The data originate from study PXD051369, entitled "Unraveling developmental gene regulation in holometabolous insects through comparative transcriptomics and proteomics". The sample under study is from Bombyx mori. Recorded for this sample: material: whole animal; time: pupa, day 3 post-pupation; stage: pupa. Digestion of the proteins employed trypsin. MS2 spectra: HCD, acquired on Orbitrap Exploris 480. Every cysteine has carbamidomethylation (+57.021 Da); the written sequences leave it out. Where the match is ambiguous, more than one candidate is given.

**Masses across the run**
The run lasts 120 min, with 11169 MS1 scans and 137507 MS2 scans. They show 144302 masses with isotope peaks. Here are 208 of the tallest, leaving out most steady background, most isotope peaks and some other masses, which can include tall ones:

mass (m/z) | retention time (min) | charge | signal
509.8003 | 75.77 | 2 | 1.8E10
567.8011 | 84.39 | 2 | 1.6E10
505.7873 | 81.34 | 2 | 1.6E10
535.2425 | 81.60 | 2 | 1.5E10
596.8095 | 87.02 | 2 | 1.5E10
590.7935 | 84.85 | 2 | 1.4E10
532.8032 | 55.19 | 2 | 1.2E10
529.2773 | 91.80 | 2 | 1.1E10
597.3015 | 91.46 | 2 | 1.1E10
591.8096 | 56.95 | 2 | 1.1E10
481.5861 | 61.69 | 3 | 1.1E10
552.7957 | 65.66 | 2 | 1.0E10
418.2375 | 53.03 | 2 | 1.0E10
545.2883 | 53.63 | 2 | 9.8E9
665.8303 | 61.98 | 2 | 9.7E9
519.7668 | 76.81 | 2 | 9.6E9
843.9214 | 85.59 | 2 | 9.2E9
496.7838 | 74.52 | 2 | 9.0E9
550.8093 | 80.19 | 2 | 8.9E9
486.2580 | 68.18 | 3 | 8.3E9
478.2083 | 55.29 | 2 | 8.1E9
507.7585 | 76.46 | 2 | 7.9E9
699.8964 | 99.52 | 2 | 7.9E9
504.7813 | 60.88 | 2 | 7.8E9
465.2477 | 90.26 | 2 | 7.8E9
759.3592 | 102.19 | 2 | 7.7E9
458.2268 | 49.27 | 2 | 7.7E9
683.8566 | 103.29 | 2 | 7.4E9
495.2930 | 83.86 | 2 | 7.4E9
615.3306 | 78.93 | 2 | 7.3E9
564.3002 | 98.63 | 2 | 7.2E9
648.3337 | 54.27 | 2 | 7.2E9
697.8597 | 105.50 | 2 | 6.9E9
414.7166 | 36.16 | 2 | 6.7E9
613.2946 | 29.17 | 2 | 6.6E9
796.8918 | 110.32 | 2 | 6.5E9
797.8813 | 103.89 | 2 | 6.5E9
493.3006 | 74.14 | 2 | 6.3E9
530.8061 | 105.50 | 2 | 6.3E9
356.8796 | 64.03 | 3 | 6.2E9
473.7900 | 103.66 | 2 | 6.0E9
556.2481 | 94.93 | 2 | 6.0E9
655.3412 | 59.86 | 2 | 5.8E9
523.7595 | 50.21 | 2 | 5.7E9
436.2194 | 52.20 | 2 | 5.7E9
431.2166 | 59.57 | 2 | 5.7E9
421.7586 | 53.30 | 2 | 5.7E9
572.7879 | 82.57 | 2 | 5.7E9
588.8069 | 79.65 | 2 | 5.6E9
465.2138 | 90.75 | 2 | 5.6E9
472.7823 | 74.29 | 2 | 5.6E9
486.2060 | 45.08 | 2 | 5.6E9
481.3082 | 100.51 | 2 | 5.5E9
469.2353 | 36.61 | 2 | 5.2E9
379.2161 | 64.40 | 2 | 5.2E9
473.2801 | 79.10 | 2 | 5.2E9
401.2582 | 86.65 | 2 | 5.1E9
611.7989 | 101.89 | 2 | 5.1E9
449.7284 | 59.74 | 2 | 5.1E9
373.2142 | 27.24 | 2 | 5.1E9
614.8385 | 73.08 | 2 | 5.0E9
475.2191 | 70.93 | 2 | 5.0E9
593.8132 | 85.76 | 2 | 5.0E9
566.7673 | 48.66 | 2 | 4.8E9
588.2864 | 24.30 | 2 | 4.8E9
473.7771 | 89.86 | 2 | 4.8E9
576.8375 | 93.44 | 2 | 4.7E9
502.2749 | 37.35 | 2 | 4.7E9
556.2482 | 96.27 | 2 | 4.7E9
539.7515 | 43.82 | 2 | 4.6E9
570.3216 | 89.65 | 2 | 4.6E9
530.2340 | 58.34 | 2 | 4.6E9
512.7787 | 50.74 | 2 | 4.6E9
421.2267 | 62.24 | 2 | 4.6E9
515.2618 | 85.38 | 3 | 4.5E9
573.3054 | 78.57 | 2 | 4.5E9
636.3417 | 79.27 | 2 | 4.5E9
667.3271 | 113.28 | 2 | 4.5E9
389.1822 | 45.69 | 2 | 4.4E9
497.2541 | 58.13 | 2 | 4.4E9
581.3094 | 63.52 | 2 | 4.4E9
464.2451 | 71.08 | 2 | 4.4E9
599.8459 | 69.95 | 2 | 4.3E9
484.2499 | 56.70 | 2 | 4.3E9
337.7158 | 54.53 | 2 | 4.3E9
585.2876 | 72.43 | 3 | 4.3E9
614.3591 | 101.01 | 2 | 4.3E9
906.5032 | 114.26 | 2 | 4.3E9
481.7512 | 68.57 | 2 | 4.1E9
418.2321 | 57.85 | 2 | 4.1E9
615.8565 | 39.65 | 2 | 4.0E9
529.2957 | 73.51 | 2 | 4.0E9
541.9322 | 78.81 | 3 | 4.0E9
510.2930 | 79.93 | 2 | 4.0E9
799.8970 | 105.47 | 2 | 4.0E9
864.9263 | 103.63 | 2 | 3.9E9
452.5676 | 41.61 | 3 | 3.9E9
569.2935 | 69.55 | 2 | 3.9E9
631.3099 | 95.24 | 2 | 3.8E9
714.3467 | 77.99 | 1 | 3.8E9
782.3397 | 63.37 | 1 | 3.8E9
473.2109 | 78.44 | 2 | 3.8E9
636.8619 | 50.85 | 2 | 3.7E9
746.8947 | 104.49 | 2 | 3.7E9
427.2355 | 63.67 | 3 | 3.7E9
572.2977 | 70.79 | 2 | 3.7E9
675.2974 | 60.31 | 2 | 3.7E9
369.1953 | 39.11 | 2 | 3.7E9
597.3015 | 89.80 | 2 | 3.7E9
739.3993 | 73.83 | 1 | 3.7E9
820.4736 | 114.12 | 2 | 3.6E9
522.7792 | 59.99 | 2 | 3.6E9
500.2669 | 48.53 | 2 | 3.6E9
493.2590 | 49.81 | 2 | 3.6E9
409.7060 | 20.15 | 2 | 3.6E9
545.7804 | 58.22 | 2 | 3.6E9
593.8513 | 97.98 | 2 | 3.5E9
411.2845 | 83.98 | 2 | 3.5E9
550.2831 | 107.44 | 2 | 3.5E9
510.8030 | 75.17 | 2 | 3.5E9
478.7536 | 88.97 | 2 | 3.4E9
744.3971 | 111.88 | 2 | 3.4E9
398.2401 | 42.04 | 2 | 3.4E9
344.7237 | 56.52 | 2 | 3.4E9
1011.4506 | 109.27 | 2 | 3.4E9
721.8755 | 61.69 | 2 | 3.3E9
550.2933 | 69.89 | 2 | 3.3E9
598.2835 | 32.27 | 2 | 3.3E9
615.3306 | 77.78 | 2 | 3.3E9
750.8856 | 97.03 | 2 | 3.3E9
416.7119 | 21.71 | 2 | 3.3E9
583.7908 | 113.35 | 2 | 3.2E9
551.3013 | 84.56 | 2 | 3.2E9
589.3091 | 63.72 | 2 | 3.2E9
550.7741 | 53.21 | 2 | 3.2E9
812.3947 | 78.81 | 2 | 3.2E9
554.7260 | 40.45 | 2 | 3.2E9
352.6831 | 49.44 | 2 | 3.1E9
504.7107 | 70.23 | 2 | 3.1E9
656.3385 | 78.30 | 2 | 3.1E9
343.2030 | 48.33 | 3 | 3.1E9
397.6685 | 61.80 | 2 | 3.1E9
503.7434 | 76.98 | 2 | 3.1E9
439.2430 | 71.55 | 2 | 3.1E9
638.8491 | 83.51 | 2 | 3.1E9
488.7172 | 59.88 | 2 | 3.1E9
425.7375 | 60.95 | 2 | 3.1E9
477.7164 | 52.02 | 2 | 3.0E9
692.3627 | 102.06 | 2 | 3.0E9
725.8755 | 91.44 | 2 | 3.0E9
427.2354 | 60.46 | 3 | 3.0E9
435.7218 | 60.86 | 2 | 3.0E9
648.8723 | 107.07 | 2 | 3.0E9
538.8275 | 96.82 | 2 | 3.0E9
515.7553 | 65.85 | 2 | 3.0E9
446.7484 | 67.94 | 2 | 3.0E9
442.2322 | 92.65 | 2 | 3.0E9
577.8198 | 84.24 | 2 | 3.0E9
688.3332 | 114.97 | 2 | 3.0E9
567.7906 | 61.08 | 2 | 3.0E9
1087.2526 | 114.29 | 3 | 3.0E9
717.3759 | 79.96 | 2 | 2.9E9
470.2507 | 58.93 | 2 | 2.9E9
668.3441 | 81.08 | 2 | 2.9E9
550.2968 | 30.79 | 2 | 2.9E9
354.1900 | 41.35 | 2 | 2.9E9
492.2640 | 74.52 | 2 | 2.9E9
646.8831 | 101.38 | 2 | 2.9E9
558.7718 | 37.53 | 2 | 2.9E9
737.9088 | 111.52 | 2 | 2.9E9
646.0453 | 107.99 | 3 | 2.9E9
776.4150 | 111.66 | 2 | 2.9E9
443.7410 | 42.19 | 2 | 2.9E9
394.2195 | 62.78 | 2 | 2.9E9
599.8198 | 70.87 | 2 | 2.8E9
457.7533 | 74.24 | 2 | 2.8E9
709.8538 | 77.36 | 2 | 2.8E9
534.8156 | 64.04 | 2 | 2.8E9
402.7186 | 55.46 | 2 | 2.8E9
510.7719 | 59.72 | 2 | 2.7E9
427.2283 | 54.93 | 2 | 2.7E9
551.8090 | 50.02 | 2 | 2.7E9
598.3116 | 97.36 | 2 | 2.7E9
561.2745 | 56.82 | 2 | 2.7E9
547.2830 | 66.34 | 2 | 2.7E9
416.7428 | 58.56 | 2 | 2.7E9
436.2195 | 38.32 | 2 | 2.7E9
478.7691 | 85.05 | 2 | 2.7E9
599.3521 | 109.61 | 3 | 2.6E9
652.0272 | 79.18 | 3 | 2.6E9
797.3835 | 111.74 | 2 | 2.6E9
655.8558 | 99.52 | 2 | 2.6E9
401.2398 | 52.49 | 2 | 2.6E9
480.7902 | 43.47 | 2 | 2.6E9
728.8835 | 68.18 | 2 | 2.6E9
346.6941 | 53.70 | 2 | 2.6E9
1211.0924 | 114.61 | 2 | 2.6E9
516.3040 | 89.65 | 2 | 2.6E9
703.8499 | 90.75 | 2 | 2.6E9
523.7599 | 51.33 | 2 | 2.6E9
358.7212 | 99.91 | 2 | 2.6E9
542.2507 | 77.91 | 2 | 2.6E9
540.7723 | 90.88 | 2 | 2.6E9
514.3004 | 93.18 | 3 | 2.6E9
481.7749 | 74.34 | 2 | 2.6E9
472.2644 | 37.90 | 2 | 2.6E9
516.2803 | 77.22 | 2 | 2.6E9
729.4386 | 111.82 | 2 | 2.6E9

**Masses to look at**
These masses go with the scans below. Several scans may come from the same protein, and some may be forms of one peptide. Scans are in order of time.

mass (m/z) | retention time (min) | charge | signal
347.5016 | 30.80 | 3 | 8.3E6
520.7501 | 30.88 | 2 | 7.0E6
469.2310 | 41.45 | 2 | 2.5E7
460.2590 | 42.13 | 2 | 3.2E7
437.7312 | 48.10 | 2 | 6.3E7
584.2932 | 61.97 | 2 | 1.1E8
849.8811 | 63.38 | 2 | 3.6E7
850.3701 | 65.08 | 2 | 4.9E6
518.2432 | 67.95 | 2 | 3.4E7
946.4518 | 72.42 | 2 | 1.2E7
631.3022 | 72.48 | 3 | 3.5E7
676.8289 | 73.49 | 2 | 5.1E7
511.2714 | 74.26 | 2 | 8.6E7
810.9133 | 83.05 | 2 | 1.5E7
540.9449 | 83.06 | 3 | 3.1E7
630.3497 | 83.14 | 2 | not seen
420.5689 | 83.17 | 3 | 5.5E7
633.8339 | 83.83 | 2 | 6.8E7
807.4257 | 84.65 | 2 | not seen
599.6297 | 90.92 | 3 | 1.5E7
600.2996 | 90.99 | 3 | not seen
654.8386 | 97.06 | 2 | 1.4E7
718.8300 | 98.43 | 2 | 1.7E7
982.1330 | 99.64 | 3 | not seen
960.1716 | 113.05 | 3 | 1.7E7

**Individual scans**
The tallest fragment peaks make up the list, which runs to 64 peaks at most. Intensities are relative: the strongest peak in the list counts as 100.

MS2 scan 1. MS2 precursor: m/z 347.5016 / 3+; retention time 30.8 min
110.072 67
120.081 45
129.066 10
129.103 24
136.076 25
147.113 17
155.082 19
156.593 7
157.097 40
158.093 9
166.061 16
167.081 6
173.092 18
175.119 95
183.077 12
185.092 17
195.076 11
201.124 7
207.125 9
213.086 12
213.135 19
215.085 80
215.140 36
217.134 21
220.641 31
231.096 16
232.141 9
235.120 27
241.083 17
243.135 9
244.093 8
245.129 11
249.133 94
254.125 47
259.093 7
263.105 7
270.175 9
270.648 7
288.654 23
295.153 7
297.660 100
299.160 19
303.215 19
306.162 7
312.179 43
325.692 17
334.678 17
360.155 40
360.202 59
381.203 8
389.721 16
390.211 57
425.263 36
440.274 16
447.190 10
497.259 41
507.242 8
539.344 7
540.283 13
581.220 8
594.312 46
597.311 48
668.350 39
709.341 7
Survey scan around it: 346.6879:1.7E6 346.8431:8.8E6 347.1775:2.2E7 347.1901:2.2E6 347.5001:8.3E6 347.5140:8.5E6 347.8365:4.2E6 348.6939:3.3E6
Possible identities:
- SPFDPHGQR	99%
Fragment assignments: y5++ at 297.660, y1+ at 175.119, y4++ at 249.133, Imm-H at 110.072, y3+ at 360.202, y5+ at 594.312, Imm-F at 120.081, y4+ at 497.259, a2+ at 157.097, internal-PFD at 360.155, b2+ at 185.092, b4+ at 447.190, y1-NH3+ at 158.093, y6+ at 709.341, b2-H2O+ at 167.081

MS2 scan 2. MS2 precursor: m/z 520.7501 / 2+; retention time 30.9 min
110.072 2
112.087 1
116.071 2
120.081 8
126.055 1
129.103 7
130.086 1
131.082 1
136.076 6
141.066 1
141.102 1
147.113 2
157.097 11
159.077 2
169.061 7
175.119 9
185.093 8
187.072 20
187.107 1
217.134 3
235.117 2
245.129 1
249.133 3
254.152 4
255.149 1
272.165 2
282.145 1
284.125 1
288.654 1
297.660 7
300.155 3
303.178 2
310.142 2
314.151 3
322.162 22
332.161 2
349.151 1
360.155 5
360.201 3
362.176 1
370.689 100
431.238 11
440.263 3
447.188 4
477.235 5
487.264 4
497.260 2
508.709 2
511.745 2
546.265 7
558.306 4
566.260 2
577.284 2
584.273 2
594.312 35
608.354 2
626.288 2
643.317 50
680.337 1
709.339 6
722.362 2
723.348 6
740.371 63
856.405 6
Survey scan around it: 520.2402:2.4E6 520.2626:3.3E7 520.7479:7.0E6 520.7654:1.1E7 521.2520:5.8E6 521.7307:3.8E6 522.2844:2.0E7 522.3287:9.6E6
Same neutral mass as scan 1, at another charge and at about the same time. Recurring here: that scan's b4+, y1+, y3+, y4+, y4++, y5+, y5++ and y6+.
Possible identities:
- SPFDPHGQR	99%
Fragment assignments: y5+ at 594.312, a2+ at 157.097, y1+ at 175.119, b2+ at 185.093, Imm-F at 120.081, y5++ at 297.660, y6+ at 709.339, y7+ at 856.405, y8++ at 477.235, internal-PFD at 360.155, b4+ at 447.188, y3+ at 360.201, b3-H2O+ at 314.151, y4++ at 249.133, y4+ at 497.260, Imm-H at 110.072, y5-NH3+ at 577.284, b3+ at 332.161, parent-H2O++ at 511.745, y2+ at 303.178, Imm-R-NH3 at 112.087
Likely also present: EGIPPDQQR, charge 2, m/z 520.26; its peaks: b2+ at 187.072, b3+ at 300.155, y3+ at 431.238, y4+ at 546.265, y5+ at 643.317, y6+ at 740.371

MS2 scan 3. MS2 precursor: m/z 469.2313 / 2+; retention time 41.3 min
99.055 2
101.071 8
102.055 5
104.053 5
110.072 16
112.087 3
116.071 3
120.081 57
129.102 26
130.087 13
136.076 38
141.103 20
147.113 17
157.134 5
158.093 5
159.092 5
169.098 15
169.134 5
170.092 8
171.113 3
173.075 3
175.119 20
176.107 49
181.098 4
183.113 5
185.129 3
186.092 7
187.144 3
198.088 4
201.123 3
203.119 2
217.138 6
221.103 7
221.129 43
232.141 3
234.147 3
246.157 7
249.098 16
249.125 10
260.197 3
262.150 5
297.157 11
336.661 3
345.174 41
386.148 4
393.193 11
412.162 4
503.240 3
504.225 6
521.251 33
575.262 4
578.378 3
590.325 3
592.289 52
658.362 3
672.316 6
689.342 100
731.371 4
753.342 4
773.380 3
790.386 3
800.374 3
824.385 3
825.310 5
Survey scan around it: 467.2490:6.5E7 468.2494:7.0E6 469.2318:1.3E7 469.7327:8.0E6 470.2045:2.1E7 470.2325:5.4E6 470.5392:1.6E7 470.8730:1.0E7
Possible identities:
- FTPAQMSR	99%
Fragment assignments: y6+ at 689.342, Imm-F at 120.081, y5+ at 592.289, a2+ at 221.129, y6++ at 345.174, y4+ at 521.251, internal-PA-CO at 141.103, y1+ at 175.119, internal-PA at 169.098, internal-PAQ at 297.157, y3+ at 393.193, b2+ at 249.125, Imm-Q at 101.071, y6-NH3+ at 672.316, y4-NH3+ at 504.225, Imm-M at 104.053, y2+ at 262.150, y1-NH3+ at 158.093, y5-NH3+ at 575.262, Imm-R-NH3 at 112.087, y4-H2O+ at 503.240, y7+ at 790.386, y6-NH3++ at 336.661

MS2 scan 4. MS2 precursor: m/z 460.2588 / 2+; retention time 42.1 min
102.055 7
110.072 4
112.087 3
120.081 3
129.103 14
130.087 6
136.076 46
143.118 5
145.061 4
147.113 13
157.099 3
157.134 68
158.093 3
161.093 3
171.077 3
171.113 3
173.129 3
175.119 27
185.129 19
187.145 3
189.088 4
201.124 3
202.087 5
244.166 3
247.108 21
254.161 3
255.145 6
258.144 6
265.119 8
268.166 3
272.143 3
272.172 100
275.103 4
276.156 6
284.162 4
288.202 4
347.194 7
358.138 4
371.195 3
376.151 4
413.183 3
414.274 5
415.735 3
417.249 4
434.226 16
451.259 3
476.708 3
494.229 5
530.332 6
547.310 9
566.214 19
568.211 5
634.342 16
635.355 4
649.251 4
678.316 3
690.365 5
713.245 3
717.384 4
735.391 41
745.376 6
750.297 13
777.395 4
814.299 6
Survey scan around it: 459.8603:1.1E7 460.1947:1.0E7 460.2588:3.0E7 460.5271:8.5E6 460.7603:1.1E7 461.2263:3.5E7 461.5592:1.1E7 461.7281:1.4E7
Possible identities:
- ALTSLSAEK	99%
Fragment assignments: a2+ at 157.134, y7+ at 735.391, b2+ at 185.129, y4+ at 434.226, y6+ at 634.342, y1-H2O+ at 129.103, y1+ at 147.113, y5+ at 547.310, y3+ at 347.194, Imm-E at 102.055, y2+ at 276.156, y1-NH3+ at 130.087, y2-H2O+ at 258.144, y7-H2O+ at 717.384, parent-H2O++ at 451.259, y8-H2O++ at 415.735, b3-H2O+ at 268.166
Likely also present: SGSCIELR, charge 2, m/z 461.22; its peaks: b2+ at 145.061, y1+ at 175.119, y2+ at 288.202, y3+ at 417.249, y4+ at 530.332, y5+ at 690.365, y6+ at 777.395

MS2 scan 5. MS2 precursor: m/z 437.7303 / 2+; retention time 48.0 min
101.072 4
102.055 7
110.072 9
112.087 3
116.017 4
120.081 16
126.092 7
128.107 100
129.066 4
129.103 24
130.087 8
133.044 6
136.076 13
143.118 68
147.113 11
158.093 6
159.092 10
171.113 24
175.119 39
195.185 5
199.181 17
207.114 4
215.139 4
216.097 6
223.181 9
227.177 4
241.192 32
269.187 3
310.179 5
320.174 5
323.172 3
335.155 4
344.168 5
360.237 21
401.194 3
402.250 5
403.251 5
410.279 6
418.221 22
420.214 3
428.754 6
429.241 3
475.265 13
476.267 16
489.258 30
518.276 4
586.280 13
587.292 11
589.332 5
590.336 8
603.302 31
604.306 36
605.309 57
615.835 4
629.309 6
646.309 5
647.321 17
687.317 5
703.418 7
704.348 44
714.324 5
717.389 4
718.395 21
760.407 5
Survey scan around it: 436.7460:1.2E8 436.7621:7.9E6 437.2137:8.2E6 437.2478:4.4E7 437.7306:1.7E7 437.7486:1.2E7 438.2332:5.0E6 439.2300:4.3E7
Possible identities:
- GLTNAGWR	99%
Fragment assignments: a2+ at 143.118, y6+ at 704.348, y1+ at 175.119, y5+ at 603.302, y4+ at 489.258, b2+ at 171.113, y3+ at 418.221, y5-NH3+ at 586.280, Imm-W at 159.092, y1-NH3+ at 158.093, y6-NH3+ at 687.317, Imm-R-NH3 at 112.087, y3-NH3+ at 401.194

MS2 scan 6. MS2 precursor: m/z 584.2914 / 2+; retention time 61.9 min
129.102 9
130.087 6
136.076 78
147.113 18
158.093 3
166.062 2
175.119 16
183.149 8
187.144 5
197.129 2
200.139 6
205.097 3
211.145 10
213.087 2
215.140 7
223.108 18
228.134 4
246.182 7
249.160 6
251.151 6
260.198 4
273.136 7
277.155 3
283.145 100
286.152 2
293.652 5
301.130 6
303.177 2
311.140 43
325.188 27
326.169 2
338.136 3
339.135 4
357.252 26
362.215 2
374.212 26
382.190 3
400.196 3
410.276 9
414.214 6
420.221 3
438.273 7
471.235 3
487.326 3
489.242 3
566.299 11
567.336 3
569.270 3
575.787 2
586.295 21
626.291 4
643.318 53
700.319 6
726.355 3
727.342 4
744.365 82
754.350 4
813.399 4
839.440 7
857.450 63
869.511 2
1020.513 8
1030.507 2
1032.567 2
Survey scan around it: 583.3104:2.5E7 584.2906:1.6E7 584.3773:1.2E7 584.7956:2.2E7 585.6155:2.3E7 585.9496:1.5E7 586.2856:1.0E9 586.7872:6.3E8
Possible identities:
- FYLTGPDAQR	99%
Fragment assignments: a2+ at 283.145, y7+ at 744.365, Imm-Y at 136.076, y8+ at 857.450, y6+ at 643.318, b2+ at 311.140, y3+ at 374.212, y5+ at 586.295, y1+ at 175.119, y9+ at 1020.513, internal-LT at 215.140, y8-H2O+ at 839.440, internal-YL-CO at 249.160, internal-LT-CO at 187.144, y5++ at 293.652, y6-NH3+ at 626.291, y7-NH3+ at 727.342, y4-H2O+ at 471.235, y4+ at 489.242, internal-YL at 277.155, y7-H2O+ at 726.355, y5-NH3+ at 569.270, y1-NH3+ at 158.093, y8-H2O++ at 420.221, y2+ at 303.177, y2-NH3+ at 286.152, internal-PD at 213.087, parent-NH3++ at 575.787, internal-LT-H2O at 197.129

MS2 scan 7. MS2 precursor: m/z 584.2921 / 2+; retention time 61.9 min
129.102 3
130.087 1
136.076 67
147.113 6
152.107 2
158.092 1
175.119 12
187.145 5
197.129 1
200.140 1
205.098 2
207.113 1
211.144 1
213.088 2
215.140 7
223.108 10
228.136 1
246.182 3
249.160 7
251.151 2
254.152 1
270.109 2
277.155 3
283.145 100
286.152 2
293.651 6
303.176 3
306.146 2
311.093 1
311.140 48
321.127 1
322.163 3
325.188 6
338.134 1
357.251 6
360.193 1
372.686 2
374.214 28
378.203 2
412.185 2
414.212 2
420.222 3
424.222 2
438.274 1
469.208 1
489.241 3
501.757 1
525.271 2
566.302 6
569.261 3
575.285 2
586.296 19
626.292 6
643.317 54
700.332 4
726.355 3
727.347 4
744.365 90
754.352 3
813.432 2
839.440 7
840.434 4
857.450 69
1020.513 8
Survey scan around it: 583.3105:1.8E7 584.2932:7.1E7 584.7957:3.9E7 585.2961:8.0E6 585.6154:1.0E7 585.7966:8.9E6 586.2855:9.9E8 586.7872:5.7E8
Same precursor as scan 6 and at about the same time. Recurring here: that scan's y3+, y4+, y5+, y5++, y6+, y7+, y8+ and y9+.
Possible identities:
- FYLTGPDAQR	99%
Fragment assignments: a2+ at 283.145, y7+ at 744.365, y8+ at 857.450, Imm-Y at 136.076, y6+ at 643.317, b2+ at 311.140, y3+ at 374.214, y5+ at 586.296, y1+ at 175.119, y9+ at 1020.513, internal-YL-CO at 249.160, y8-H2O+ at 839.440, internal-LT at 215.140, y5++ at 293.651, y6-NH3+ at 626.292, internal-LT-CO at 187.145, internal-YL at 277.155, y4+ at 489.241, y7-H2O+ at 726.355, y2+ at 303.176, y8-H2O++ at 420.222, y6++ at 322.163, b3+ at 424.222, y2-NH3+ at 286.152, parent-H2O++ at 575.285, b4+ at 525.271, internal-PDAQ at 412.185, y7++ at 372.686, internal-PD at 213.088, internal-YLT at 378.203, internal-GPD at 270.109, internal-YLT-H2O at 360.193, y1-NH3+ at 158.092, y9-H2O++ at 501.757, internal-LT-H2O at 197.129

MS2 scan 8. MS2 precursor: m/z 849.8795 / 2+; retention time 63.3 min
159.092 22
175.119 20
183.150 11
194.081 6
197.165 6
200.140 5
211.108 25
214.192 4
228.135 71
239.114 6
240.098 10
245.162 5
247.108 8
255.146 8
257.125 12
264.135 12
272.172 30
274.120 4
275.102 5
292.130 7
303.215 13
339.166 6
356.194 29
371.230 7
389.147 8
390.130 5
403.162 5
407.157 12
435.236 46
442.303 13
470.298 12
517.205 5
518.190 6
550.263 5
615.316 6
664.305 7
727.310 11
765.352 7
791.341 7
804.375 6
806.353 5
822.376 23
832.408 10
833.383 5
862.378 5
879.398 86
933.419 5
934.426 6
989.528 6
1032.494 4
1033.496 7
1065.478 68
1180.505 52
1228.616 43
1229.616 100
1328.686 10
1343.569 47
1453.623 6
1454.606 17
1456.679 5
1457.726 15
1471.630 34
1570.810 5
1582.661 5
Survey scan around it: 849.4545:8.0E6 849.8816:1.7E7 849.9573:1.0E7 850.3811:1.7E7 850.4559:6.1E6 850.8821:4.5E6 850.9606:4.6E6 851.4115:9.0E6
Possible identities:
- VQQYDWGGTNDYPR	99%
Fragment assignments: y8+ at 879.398, b2+ at 228.135, y9+ at 1065.478, y10+ at 1180.505, y11+ at 1343.569, y3+ at 435.236, y12+ at 1471.630, y2+ at 272.172, b3+ at 356.194, b2-NH3+ at 211.108, y7+ at 822.376, Imm-W at 159.092, y1+ at 175.119, y12-NH3+ at 1454.606, internal-QQ at 257.125, internal-QY-CO at 264.135, internal-QYD at 407.157, y12-H2O++ at 727.310, y2-NH3+ at 255.146, y6+ at 765.352, y5+ at 664.305, internal-QY at 292.130, y13-H2O++ at 791.341, b3-NH3+ at 339.166, y12-H2O+ at 1453.623, a2+ at 200.140, y8-NH3+ at 862.378, y4+ at 550.263, y13-NH3+ at 1582.661
Likely also present: KIEVPVVENQVCQR, charge 2, m/z 849.45; its peaks: b3+ at 371.230, b4+ at 470.298, y6+ at 804.375, y7+ at 933.419, y8+ at 1032.494, y10+ at 1228.616

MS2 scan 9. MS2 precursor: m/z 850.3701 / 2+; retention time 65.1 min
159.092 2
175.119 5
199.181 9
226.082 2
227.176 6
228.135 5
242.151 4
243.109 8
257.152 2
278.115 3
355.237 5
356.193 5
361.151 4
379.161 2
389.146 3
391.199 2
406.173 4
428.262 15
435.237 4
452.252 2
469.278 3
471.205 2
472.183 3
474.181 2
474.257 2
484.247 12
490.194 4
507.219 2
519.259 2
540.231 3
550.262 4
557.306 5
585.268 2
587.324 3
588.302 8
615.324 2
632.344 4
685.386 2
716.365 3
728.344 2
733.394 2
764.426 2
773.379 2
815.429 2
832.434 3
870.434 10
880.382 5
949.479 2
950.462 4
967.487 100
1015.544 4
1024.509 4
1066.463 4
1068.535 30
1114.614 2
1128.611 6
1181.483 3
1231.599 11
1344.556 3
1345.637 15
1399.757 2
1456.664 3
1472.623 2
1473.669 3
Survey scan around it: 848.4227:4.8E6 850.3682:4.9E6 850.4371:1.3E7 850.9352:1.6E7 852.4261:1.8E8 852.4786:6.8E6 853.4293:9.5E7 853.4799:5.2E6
Compared with scan 8, this peptide measures about 0.98 Da heavier. Shared peaks include scan 8's b2+, b3+, y1+, y3+ and y4+. Shifted by that mass: that scan's y8+ to 880.382, y9+ to 1066.463, y10+ to 1181.483, y11+ to 1344.556, y12+ to 1472.623.
Possible identities:
- VQQYDWGGTN(+0.98)DYPR	85%
Fragment assignments: y1+ at 175.119, y8+ at 880.382, b2+ at 228.135, b3+ at 356.193, y4+ at 550.262, y3+ at 435.237, y9+ at 1066.463, y11+ at 1344.556, y10+ at 1181.483, y12+ at 1472.623, b4+ at 519.259, Imm-W at 159.092

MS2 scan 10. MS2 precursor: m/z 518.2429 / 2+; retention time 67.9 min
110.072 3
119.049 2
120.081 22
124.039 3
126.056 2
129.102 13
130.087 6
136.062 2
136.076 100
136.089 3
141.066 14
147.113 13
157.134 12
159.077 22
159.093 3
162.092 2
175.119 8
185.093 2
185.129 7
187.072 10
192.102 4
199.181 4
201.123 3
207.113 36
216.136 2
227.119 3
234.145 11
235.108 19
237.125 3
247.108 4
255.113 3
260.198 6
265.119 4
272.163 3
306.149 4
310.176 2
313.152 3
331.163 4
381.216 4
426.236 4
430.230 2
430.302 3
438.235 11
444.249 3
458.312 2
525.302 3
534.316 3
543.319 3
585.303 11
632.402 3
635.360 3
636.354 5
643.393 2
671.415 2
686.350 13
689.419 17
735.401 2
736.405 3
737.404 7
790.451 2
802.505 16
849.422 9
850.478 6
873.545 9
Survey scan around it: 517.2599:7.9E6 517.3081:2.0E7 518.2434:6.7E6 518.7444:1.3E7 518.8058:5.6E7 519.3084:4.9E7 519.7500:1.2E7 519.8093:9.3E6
Possible identities:
- GEYTFGFSK	99%
Fragment assignments: Imm-Y at 136.076, a2+ at 159.077, Imm-F at 120.081, y1+ at 147.113, y6+ at 686.350, y1-H2O+ at 129.102, y5+ at 585.303, y4+ at 438.235, y2+ at 234.145, b2+ at 187.072, y7+ at 849.422, y1-NH3+ at 130.087, y3+ at 381.216, internal-YT-H2O at 247.108, internal-YT at 265.119, internal-YT-CO at 237.125, y2-H2O+ at 216.136
Likely also present: YALGTTAVLK, charge 2, m/z 518.81; its peaks: b2+ at 235.108, y2+ at 260.198, y4+ at 430.302, y6+ at 632.402, y7+ at 689.419, y8+ at 802.505, y9+ at 873.545

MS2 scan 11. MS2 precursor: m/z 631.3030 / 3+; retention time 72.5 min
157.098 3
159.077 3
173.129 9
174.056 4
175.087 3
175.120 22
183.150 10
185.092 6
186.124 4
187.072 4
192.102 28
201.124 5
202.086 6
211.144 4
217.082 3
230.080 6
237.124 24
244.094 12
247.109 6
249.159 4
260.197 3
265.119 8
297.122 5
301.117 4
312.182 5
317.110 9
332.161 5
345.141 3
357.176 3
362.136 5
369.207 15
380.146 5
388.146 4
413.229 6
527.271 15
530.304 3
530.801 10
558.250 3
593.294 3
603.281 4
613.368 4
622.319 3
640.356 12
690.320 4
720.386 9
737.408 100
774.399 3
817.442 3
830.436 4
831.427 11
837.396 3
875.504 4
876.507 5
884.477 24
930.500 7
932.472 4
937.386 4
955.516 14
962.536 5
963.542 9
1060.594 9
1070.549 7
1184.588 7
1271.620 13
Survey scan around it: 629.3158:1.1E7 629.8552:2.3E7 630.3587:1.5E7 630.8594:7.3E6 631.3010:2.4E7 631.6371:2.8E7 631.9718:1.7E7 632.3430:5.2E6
Possible identities:
- YTDAGLSNDAFPLNTHR	99%
Fragment assignments: y6+ at 737.408, y7+ at 884.477, a2+ at 237.124, y1+ at 175.120, y6++ at 369.207, y4+ at 527.271, y8+ at 955.516, y11+ at 1271.620, internal-DAG at 244.094, y5+ at 640.356, internal-PL-CO at 183.150, internal-SND at 317.110, internal-LS-CO at 173.129, y6-NH3+ at 720.386, b2+ at 265.119, y9+ at 1070.549, y10+ at 1184.588, y3+ at 413.229, internal-ND at 230.080, b2-H2O+ at 247.109, b3+ at 380.146, internal-LS at 201.124, y2+ at 312.182, b3-H2O+ at 362.136, internal-DA at 187.072, internal-PL at 211.144, internal-NDA at 301.117, internal-SNDA at 388.146, b9+ at 937.386, b6-H2O+ at 603.281, b7-H2O+ at 690.320, internal-TDAG at 345.141, internal-DA-CO at 159.077, internal-DAGL at 357.176, internal-TD at 217.082

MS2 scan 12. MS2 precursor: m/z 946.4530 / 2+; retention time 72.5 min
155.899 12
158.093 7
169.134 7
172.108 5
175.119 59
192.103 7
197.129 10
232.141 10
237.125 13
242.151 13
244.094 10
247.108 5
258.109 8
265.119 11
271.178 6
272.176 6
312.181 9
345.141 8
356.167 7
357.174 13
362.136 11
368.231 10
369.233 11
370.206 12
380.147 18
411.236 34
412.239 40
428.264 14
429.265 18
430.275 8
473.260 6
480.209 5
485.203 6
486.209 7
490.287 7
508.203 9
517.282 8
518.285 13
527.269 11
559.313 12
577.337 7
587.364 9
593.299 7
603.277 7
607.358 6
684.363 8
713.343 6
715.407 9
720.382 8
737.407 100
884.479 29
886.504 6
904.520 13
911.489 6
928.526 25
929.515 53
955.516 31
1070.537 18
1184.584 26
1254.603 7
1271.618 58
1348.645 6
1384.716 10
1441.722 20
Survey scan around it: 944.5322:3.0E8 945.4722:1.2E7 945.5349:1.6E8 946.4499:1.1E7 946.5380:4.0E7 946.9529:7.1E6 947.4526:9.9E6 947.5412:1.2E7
Same neutral mass as scan 11, in a different charge state and at about the same time. Recurring here: that scan's y2+, y4+, y6+, y7+, y8+, y9+, y10+ and y11+.
Possible identities:
- YTDAGLSNDAFPLNTHR	99%
Fragment assignments: y6+ at 737.407, y1+ at 175.119, y11+ at 1271.618, y8+ at 955.516, y7+ at 884.479, y10+ at 1184.584, y13+ at 1441.722, b3+ at 380.147, y9+ at 1070.537, a2+ at 237.125, internal-AGL at 242.151, b2+ at 265.119, y4+ at 527.269, b3-H2O+ at 362.136, internal-DAG at 244.094, y2+ at 312.181, b5+ at 508.203, y6-NH3+ at 720.382, internal-TDAG at 345.141, y1-NH3+ at 158.093, b6-H2O+ at 603.277, b2-H2O+ at 247.108, a5+ at 480.209

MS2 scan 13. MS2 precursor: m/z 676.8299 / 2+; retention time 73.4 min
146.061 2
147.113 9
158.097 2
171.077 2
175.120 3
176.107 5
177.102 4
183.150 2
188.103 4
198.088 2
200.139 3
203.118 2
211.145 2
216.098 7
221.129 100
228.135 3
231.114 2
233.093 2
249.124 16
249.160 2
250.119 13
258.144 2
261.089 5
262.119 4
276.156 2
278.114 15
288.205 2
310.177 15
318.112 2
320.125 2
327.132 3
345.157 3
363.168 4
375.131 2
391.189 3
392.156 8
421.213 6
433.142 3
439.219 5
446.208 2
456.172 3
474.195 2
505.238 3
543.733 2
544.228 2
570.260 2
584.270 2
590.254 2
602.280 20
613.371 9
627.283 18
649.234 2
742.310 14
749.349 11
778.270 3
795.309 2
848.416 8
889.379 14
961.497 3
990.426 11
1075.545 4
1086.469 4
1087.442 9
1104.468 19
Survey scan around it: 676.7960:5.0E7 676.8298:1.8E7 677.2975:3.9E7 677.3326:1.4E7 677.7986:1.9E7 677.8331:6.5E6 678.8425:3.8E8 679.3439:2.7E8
Possible identities:
- NYNIVFPNDEK	99%
Fragment assignments: y5+ at 602.280, b2+ at 278.114, a2+ at 250.119, y6+ at 749.349, y1+ at 147.113, b3+ at 392.156, b2-NH3+ at 261.089, y9+ at 1075.545, internal-PND at 327.132, b4+ at 505.238, internal-PNDE at 456.172, y8+ at 961.497, b3-NH3+ at 375.131, y2+ at 276.156, y5-H2O+ at 584.270, y2-H2O+ at 258.144
Likely also present: TFNTFDGMEYK, charge 2, m/z 676.80; its peaks: b2+ at 249.124, y2+ at 310.177, b3+ at 363.168, y3+ at 439.219, y4+ at 570.260, y5+ at 627.283, y6+ at 742.310, y7+ at 889.379, y8+ at 990.426, y9+ at 1104.468

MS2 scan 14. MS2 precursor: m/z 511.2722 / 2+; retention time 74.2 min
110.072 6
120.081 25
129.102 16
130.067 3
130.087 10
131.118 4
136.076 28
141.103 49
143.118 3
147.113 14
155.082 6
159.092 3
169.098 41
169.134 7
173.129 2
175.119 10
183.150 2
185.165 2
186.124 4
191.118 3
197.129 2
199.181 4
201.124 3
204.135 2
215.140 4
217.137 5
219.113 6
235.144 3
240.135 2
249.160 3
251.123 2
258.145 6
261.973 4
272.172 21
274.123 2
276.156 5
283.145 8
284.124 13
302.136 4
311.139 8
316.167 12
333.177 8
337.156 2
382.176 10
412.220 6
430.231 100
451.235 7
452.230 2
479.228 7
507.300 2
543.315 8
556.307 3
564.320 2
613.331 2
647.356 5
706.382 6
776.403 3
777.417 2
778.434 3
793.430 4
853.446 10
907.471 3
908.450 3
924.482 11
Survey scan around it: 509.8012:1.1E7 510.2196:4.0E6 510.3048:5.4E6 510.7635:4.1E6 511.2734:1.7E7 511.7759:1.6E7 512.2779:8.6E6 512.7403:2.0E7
Possible identities:
- PAFYIPGEK	99%
Fragment assignments: y4+ at 430.231, a2+ at 141.103, b2+ at 169.098, Imm-Y at 136.076, Imm-F at 120.081, y1-H2O+ at 129.102, y1+ at 147.113, internal-PGE at 284.124, b3+ at 316.167, y8+ at 924.482, y7+ at 853.446, internal-AFY at 382.176, y1-NH3+ at 130.087, y3+ at 333.177, y5+ at 543.315, internal-FY-CO at 283.145, internal-FY at 311.139, a4+ at 451.235, b4+ at 479.228, y6+ at 706.382, internal-AF at 219.113, internal-PG at 155.082, y4-H2O+ at 412.220, y2-H2O+ at 258.145, y2+ at 276.156, internal-AF-CO at 191.118

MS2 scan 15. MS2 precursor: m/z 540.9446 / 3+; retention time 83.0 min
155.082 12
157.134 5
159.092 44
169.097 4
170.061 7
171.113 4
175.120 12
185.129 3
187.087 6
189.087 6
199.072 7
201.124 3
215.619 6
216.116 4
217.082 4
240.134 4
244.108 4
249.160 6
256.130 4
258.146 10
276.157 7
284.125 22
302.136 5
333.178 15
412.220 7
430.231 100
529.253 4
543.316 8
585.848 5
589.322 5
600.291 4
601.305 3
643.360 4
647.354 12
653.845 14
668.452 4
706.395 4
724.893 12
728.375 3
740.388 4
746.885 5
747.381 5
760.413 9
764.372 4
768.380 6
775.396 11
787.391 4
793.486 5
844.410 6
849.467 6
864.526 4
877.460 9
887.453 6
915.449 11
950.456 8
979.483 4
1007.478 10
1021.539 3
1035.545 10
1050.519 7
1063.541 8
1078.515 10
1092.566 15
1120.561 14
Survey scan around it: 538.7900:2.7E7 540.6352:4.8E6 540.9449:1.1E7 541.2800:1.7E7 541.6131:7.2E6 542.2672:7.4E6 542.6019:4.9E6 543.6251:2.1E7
Against scan 14, the neutral mass is about 599.28 Da heavier. Shared peaks include scan 14's y2+, y3+, y4+ and y5+. Moved by the same mass: that scan's b2+ to 768.380 (b7+ here), b3+ to 915.449 (b8+ here), b4+ to 1078.515 (b9+ here).
Possible identities:
- AGWERPAFYIPGEK	99%
Fragment assignments: y4+ at 430.231, Imm-W at 159.092, internal-PGE at 284.125, y3+ at 333.178, y11++ at 653.845, internal-PG at 155.082, b8+ at 915.449, y13++ at 775.396, b9+ at 1078.515, y2-H2O+ at 258.146, y5+ at 543.316, y4-H2O+ at 412.220, y2+ at 276.157, a9+ at 1050.519, b7+ at 768.380, a8+ at 887.453, y4++ at 215.619, y12++ isotope at 747.381, y12++ at 746.885, y10++ at 589.322, internal-PA at 169.097, b5+ at 600.291, a7+ at 740.388, internal-GW at 244.108, internal-GWER at 529.253, y9+ at 1021.539

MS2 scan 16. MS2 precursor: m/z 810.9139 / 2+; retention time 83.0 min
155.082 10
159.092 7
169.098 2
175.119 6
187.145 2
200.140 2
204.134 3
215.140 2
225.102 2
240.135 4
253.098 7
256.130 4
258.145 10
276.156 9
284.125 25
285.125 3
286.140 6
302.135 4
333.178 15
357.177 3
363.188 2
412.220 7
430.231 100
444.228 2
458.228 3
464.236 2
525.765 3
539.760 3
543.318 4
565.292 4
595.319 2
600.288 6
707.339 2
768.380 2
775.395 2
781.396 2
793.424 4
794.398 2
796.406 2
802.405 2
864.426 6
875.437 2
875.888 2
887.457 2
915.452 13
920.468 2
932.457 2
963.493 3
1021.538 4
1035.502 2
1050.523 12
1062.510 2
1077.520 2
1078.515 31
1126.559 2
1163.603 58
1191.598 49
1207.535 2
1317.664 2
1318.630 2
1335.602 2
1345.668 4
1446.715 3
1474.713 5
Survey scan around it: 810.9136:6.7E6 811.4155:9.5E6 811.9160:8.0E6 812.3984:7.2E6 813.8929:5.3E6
The same neutral mass as scan 15, in a different charge state and at about the same time. Recurring here: that scan's b8+, b9+, y2+, y3+, y4+, y5+, y9+ and y13++.
Possible identities:
- AGWERPAFYIPGEK	99%
Fragment assignments: y4+ at 430.231, a10+ at 1163.603, b10+ at 1191.598, b9+ at 1078.515, internal-PGE at 284.125, y3+ at 333.178, b8+ at 915.452, a9+ at 1050.523, y2-H2O+ at 258.145, internal-PG at 155.082, y2+ at 276.156, Imm-W at 159.092, y4-H2O+ at 412.220, b5+ at 600.288, b13+ at 1474.713, y9+ at 1021.538, y5+ at 543.318, b12+ at 1345.668, a13+ at 1446.715, b8++ at 458.228, b9++ at 539.760, b7+ at 768.380, a8+ at 887.457, y13++ at 775.395, parent-NH3++ at 802.405, internal-PA at 169.098

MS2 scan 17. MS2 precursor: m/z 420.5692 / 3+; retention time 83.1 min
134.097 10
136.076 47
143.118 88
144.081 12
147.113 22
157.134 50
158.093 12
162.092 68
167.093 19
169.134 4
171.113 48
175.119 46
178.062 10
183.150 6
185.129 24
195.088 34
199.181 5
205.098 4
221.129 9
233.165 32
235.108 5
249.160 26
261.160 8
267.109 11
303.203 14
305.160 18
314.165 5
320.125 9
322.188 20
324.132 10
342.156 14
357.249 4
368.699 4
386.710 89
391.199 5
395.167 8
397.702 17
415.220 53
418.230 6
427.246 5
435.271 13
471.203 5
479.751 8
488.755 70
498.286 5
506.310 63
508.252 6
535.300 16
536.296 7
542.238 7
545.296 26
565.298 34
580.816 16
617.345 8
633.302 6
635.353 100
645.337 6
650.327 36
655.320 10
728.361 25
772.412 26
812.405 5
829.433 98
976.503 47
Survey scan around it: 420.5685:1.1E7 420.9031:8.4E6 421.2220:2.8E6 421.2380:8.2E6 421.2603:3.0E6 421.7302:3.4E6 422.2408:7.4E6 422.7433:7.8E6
Possible identities:
- VALFGHEAIFR	99%
Fragment assignments: y5+ at 635.353, y7+ at 829.433, y6++ at 386.710, a2+ at 143.118, y8++ at 488.755, y4+ at 506.310, y7++ at 415.220, internal-AL-CO at 157.134, b2+ at 171.113, y8+ at 976.503, y1+ at 175.119, internal-GH at 195.088, internal-LF-CO at 233.165, y6+ at 772.412, y9++ at 545.296, internal-AL at 185.129, y2+ at 322.188, internal-GH-CO at 167.093, y2-NH3+ at 305.160, y10++ at 580.816, internal-FGH at 342.156, y3+ at 435.271, y1-NH3+ at 158.093, internal-HE at 267.109, internal-GHE at 324.132, internal-LF at 261.160, y5-H2O+ at 617.345, internal-GHEA at 395.167, y8-H2O++ at 479.751, y9-H2O++ at 536.296, internal-FGHE at 471.203, y7-NH3+ at 812.405, internal-FG at 205.098

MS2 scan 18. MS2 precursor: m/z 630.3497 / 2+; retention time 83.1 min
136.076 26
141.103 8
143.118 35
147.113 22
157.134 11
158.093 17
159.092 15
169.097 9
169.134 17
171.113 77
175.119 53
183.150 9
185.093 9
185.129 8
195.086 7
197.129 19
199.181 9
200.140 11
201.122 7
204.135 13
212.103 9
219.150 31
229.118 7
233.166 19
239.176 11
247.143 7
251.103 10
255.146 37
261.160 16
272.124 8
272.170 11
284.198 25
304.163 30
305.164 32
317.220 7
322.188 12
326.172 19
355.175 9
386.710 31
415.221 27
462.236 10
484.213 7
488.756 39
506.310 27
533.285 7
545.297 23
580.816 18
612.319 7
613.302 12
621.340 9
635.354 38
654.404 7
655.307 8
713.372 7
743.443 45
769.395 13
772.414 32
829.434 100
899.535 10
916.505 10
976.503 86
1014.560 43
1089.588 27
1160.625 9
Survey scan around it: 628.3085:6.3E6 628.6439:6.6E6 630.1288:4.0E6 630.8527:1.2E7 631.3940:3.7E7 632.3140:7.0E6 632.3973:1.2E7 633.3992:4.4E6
The same neutral mass as scan 17, in a different charge state and at about the same time. Shared peaks include scan 17's y6+, y6++, y7+, y7++, y8+, y8++, y9++ and y10++.
Possible identities:
- VALFGHEAIFR	99%
Fragment assignments: y7+ at 829.434, y8+ at 976.503, b2+ at 171.113, y1+ at 175.119, y8++ at 488.756, y5+ at 635.354, a2+ at 143.118, y2-NH3+ at 305.164, y6+ at 772.414, y6++ at 386.710, y4+ at 506.310, y9+ at 1089.588, y7++ at 415.221, b3+ at 284.198, y9++ at 545.297, internal-LF-CO at 233.166, y10++ at 580.816, y1-NH3+ at 158.093, internal-LF at 261.160, y2+ at 322.188, internal-AL-CO at 157.134, parent-H2O++ at 621.340, y10+ at 1160.625, internal-AL at 185.129, internal-GH at 195.086

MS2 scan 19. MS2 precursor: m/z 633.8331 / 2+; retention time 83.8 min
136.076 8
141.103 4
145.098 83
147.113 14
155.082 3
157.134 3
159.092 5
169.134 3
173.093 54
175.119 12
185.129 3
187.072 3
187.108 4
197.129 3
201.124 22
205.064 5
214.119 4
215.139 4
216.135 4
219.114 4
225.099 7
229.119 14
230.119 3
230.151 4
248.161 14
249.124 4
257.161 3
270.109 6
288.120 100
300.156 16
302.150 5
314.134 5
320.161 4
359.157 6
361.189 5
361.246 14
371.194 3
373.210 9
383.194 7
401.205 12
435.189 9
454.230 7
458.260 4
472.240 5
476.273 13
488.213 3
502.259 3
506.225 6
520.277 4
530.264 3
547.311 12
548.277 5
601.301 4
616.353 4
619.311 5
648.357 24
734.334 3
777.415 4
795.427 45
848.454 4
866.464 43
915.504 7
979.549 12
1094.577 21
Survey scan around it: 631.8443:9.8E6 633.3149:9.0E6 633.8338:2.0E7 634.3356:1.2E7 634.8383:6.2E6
Possible identities:
- TADLAFTADLTK	99%
Fragment assignments: b3+ at 288.120, a2+ at 145.098, b2+ at 173.093, y7+ at 795.427, y8+ at 866.464, y6+ at 648.357, internal-DL-CO at 201.124, y10+ at 1094.577, internal-ADL at 300.156, y1+ at 147.113, internal-DL at 229.119, y3+ at 361.246, y2+ at 248.161, y4+ at 476.273, y5+ at 547.311, b4+ at 401.205, y9+ at 979.549, a4+ at 373.210, internal-FTAD at 435.189, b5-H2O+ at 454.230, b4-H2O+ at 383.194, b3-H2O+ at 270.109, b6+ at 619.311, b5+ at 472.240, internal-AFT-H2O at 302.150, internal-FT at 249.124, b6-H2O+ at 601.301, y8-H2O+ at 848.454, y7-H2O+ at 777.415, internal-AF at 219.114, internal-AFT at 320.161, y4-H2O+ at 458.260, y2-H2O+ at 230.151, internal-LT at 215.139, b2-H2O+ at 155.082, internal-LT-H2O at 197.129, internal-LA at 185.129, internal-LA-CO at 157.134, internal-AD at 187.072, internal-ADLA at 371.194

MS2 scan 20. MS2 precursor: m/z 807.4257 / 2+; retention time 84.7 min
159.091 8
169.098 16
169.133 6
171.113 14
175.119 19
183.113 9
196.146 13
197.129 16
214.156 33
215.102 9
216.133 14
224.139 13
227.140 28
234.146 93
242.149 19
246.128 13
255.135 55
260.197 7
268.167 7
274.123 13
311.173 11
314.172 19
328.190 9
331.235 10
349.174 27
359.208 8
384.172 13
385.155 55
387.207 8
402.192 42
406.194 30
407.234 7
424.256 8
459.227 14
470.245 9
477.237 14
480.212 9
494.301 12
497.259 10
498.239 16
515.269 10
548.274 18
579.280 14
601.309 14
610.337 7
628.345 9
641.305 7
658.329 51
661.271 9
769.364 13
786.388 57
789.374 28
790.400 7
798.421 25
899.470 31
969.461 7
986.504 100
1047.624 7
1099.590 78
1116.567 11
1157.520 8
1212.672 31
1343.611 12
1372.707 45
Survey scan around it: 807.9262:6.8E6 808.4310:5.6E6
Possible identities:
- QLCILSIQGPNSQR	99%
Fragment assignments: y9+ at 986.504, y10+ at 1099.590, y7+ at 786.388, b3-NH3+ at 385.155, y6+ at 658.329, y12+ at 1372.707, a2+ at 214.156, y11+ at 1212.672, y8+ at 899.470, parent-H2O++ at 798.421, b2+ at 242.149, y1+ at 175.119, b4-NH3+ at 498.239, y5+ at 601.309, internal-LC-CO at 246.128, b3-H2O+ at 384.172, y7-NH3+ at 769.364, internal-LC at 274.123, b2-H2O+ at 224.139, b4-H2O+ at 497.259, b4+ at 515.269, b5+ at 628.345, internal-LCI at 387.207, y6-NH3+ at 641.305, b5-H2O+ at 610.337

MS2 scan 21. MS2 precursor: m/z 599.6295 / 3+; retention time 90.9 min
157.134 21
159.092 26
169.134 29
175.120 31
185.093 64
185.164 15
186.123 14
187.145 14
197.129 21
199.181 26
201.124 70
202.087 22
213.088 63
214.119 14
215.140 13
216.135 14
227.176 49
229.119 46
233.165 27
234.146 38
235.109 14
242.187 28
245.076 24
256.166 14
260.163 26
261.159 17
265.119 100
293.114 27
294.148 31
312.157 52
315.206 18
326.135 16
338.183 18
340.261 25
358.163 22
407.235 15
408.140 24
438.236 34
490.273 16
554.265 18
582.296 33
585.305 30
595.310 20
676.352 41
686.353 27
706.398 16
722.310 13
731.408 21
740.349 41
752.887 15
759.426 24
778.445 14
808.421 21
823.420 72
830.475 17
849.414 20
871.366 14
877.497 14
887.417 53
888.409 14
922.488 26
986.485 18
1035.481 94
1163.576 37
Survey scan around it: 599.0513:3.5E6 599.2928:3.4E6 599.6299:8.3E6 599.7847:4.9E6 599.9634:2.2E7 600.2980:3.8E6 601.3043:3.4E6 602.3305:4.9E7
Relative to scan 10, the neutral mass is about 761.40 Da heavier. Recurring here: scan 10's y2+, y4+, y5+, y6+ and y7+.
Possible identities:
- YEDILKGEYTFGFSK	99%
Fragment assignments: a2+ at 265.119, y9+ at 1035.481, y2+ at 234.146, y10+ at 1163.576, y4+ at 438.236, y10++ at 582.296, y5+ at 585.305, b2+ at 293.114, y6+ at 686.353, b3+ at 408.140, internal-EDI at 358.163, y7+ at 849.414, y13++ at 752.887, y2-H2O+ at 216.135
Likely also present: DPVFWM(+15.99)IM(+15.99)K, charge 2, m/z 599.78; its peaks: b2+ at 213.088, y2+ at 294.148, b3+ at 312.157, y3+ at 407.235, y5+ at 740.349, y6+ at 887.417, y7+ at 986.485

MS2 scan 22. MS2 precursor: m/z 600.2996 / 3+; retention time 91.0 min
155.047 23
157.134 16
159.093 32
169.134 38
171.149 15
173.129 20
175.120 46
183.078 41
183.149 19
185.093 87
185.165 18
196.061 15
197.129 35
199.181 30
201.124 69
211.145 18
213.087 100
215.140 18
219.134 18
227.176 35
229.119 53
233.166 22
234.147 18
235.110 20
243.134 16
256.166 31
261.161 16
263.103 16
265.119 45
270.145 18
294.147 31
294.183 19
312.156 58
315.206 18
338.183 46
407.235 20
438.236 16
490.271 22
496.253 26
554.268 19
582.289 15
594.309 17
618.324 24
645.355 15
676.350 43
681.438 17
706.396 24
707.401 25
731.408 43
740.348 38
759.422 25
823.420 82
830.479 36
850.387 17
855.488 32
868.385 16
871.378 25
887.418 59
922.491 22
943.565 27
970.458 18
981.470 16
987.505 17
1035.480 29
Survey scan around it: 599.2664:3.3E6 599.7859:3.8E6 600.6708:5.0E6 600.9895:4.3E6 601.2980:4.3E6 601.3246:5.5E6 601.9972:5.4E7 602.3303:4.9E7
Possible identities:
- YEDILKGEYTFGFSK via the M+2 peak	50%
Fragment assignments: a2+ at 265.119, y9+ at 1035.480, y2+ at 234.147, y4+ at 438.236, y10++ at 582.289

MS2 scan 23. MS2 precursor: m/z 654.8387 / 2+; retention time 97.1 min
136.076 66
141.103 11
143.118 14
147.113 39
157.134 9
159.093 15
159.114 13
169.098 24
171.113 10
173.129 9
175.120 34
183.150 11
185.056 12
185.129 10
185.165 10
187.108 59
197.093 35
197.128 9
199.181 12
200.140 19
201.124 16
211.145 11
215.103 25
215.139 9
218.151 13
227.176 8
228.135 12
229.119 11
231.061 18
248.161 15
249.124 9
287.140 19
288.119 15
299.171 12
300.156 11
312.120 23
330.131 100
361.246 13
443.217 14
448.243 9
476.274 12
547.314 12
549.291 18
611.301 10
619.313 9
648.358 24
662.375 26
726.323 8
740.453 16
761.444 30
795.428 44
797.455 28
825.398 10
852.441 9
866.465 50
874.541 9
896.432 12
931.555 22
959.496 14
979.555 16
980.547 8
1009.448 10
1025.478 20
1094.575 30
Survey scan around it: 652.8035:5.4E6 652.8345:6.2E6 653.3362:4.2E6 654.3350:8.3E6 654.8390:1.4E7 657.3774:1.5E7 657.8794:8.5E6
Compared with scan 19, this peptide measures about 42.01 Da heavier. Shared peaks include scan 19's y3+, y4+, y5+, y6+, y7+, y8+, y9+ and y10+. Moved by the same mass: scan 19's b2+ to 215.103, b3+ to 330.131, b4+ to 443.217.
Possible identities:
- (+42.01)-TADLAFTADLTK	85%
Fragment assignments: b3+ at 330.131, a2+ at 187.108, y8+ at 866.465, y7+ at 795.428, y1+ at 147.113, b2-H2O+ at 197.093, y10+ at 1094.575, b2+ at 215.103, y6+ at 648.358, b3-H2O+ at 312.120, internal-DL-CO at 201.124, y9+ at 979.555, y2+ at 248.161, internal-TAD at 288.119, b4+ at 443.217, y3+ at 361.246, y4+ at 476.274, y5+ at 547.314, internal-DL at 229.119, internal-ADL at 300.156, internal-LA at 185.129, internal-LT at 215.139, internal-LA-CO at 157.134, internal-LT-H2O at 197.128, internal-FT at 249.124

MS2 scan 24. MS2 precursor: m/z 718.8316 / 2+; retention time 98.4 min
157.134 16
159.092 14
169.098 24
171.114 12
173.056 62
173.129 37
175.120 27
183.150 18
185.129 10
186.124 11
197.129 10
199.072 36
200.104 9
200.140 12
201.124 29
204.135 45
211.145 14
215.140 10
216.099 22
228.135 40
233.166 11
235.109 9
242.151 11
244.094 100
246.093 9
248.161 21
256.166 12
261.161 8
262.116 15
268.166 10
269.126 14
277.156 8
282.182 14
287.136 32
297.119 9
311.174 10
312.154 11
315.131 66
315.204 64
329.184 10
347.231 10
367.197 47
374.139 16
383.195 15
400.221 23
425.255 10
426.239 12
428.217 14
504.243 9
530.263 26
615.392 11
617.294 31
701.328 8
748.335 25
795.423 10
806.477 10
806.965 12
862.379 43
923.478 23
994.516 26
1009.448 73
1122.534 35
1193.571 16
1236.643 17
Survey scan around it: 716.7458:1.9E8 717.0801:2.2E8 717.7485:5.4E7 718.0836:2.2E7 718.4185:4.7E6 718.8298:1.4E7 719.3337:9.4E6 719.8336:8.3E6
Possible identities:
- N(+0.98)GAALFNMSYYGK	98%
Fragment assignments: b3+ at 244.094, y8+ at 1009.448, b4+ at 315.131, b2+ at 173.056, y3+ at 367.197, y2+ at 204.135, y7+ at 862.379, y9+ at 1122.534, a4+ at 287.136, y5+ at 617.294, y4+ at 530.263, y6+ at 748.335, a5+ at 400.221, a3+ at 216.099, internal-AL-CO at 157.134, y10+ at 1193.571, b5+ at 428.217, internal-AAL at 256.166, y2-H2O+ at 186.124, internal-LF-CO at 233.166, internal-AL at 185.129, internal-GAA at 200.104, internal-NM at 246.093, b4-H2O+ at 297.119, internal-LF at 261.161

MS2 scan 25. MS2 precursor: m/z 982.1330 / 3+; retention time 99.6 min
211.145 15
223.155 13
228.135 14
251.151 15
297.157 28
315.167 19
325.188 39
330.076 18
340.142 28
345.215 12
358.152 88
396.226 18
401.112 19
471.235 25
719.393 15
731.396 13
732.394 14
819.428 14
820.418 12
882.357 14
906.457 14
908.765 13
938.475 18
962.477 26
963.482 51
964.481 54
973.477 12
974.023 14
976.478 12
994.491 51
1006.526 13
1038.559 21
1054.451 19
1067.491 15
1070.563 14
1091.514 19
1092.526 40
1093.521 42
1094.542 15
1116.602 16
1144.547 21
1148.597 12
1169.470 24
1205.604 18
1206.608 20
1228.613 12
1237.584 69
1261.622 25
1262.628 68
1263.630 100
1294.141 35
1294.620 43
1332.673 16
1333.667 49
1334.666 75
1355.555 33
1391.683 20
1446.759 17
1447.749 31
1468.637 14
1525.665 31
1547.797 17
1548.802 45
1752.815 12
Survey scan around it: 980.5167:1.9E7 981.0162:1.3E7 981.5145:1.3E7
Possible identities:
- GYHLWNADLRPDDNPIEANLGFTCR	90%
Fragment assignments: b3+ at 358.152, y21++ at 1237.584, y17++ at 994.491, internal-NPI at 325.188, y22++ at 1294.141, b3-H2O+ at 340.142, b4+ at 471.235, y20++ at 1144.547, y12+ at 1391.683, y9+ at 1067.491

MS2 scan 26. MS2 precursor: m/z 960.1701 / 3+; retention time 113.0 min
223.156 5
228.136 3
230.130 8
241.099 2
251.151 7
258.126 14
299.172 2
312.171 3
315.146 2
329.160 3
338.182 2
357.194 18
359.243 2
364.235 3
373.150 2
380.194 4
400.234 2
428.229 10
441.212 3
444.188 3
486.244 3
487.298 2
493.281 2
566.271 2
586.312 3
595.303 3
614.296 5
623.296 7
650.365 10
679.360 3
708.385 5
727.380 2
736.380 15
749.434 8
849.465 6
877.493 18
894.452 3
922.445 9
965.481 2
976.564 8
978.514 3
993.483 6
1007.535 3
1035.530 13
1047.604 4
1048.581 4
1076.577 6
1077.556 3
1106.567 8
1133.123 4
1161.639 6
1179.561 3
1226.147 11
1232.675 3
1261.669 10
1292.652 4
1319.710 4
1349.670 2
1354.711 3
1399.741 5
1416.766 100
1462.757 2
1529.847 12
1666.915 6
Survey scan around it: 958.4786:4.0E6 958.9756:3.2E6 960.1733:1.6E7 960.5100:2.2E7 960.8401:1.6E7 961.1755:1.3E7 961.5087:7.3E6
Possible identities:
- VAWAGELGWELHIPSANAVQVYQALR	99%
Fragment assignments: y13+ at 1416.766, y7+ at 877.493, b3+ at 357.194, internal-AW at 258.126, y14+ at 1529.847, y22++ at 1226.147, b4+ at 428.229, y23++ at 1261.669, y5+ at 650.365, y8+ at 976.564, internal-AW-CO at 230.130, b21-NH3++ at 1106.567, y6+ at 749.434, internal-LH at 251.151, y15+ at 1666.915, y10+ at 1161.639, y19++ at 1076.577, y13-NH3+ at 1399.741, b6+ at 614.296, internal-LH-CO at 223.156, y9+ at 1047.604, internal-ELH at 380.194, y12+ at 1319.710, y20++ at 1133.123, internal-LHI at 364.235, internal-VQ at 228.136, y11+ at 1232.675, internal-WAGE at 444.188, internal-AWA at 329.160, internal-PSANA at 441.212, y24++ at 1354.711, internal-WAG at 315.146, b12+ at 1349.670, internal-AVQ at 299.172, y4+ at 487.298, internal-ELHI at 493.281, y3+ at 359.243, internal-GWE at 373.150, internal-WELH at 566.271, b13+ at 1462.757, a4+ at 400.234, b7+ at 727.380

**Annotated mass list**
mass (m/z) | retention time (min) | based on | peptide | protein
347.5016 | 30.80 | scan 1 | SPFDPHGQR | Sarcosine dehydrogenase, mitochondrial (A0A8R2AUL4)
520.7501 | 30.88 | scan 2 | SPFDPHGQR | Sarcosine dehydrogenase, mitochondrial (A0A8R2AUL4)
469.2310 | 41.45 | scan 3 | FTPAQMSR | Sarcosine dehydrogenase, mitochondrial (A0A8R2AUL4)
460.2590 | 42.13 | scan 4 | ALTSLSAEK | Sarcosine dehydrogenase, mitochondrial (A0A8R2AUL4)
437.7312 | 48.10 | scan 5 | GLTNAGWR | Sarcosine dehydrogenase, mitochondrial (A0A8R2AUL4)
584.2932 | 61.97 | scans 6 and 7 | FYLTGPDAQR | Sarcosine dehydrogenase, mitochondrial (A0A8R2AUL4)
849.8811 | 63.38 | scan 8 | VQQYDWGGTNDYPR | Sarcosine dehydrogenase, mitochondrial (A0A8R2AUL4)
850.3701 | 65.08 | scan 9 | VQQYDWGGTN(+0.98)DYPR | Sarcosine dehydrogenase, mitochondrial (A0A8R2AUL4)
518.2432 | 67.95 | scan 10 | GEYTFGFSK | Sarcosine dehydrogenase, mitochondrial (A0A8R2AUL4)
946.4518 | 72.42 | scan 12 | YTDAGLSNDAFPLNTHR | Sarcosine dehydrogenase, mitochondrial (A0A8R2AUL4)
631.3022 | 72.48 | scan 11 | YTDAGLSNDAFPLNTHR | Sarcosine dehydrogenase, mitochondrial (A0A8R2AUL4)
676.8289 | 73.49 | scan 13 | NYNIVFPNDEK | Sarcosine dehydrogenase, mitochondrial (A0A8R2AUL4)
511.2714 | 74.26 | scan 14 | PAFYIPGEK | Sarcosine dehydrogenase, mitochondrial (A0A8R2AUL4)
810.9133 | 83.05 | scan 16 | AGWERPAFYIPGEK | Sarcosine dehydrogenase, mitochondrial (A0A8R2AUL4)
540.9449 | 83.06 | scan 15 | AGWERPAFYIPGEK | Sarcosine dehydrogenase, mitochondrial (A0A8R2AUL4)
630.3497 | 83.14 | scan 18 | VALFGHEAIFR | Sarcosine dehydrogenase, mitochondrial (A0A8R2AUL4)
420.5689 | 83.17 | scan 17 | VALFGHEAIFR | Sarcosine dehydrogenase, mitochondrial (A0A8R2AUL4)
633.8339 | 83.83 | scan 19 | TADLAFTADLTK | Sarcosine dehydrogenase, mitochondrial (A0A8R2AUL4)
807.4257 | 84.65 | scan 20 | QLCILSIQGPNSQR | Sarcosine dehydrogenase, mitochondrial (A0A8R2AUL4)
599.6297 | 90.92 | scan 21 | YEDILKGEYTFGFSK | Sarcosine dehydrogenase, mitochondrial (A0A8R2AUL4)
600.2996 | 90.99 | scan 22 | YEDILKGEYTFGFSK via the M+2 peak (only a guess) | Sarcosine dehydrogenase, mitochondrial (A0A8R2AUL4), if the peptide is right
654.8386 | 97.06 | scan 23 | (+42.01)-TADLAFTADLTK | Sarcosine dehydrogenase, mitochondrial (A0A8R2AUL4)
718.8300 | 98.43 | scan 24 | N(+0.98)GAALFNMSYYGK | Sarcosine dehydrogenase, mitochondrial (A0A8R2AUL4)
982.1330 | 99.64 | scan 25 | GYHLWNADLRPDDNPIEANLGFTCR | Sarcosine dehydrogenase, mitochondrial (A0A8R2AUL4)
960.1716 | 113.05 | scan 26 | VAWAGELGWELHIPSANAVQVYQALR | Sarcosine dehydrogenase, mitochondrial (A0A8R2AUL4)

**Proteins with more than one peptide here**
- Scans 1, 2, 3, 4, 5, 6, 7, 8, 9, 10, 11, 12, 13, 14, 15, 16, 17, 18, 19, 20, 21, 23, 24, 25 and 26: 18 peptides of Sarcosine dehydrogenase, mitochondrial (A0A8R2AUL4). These scans cover residues 417-424, 439-449, 475-488, 491-504, 510-524, 538-572, 650-663, 668-684, 707-732, 736-777, 809-819 and 879-887 of its 916 residues. Scan 22 may belong here too.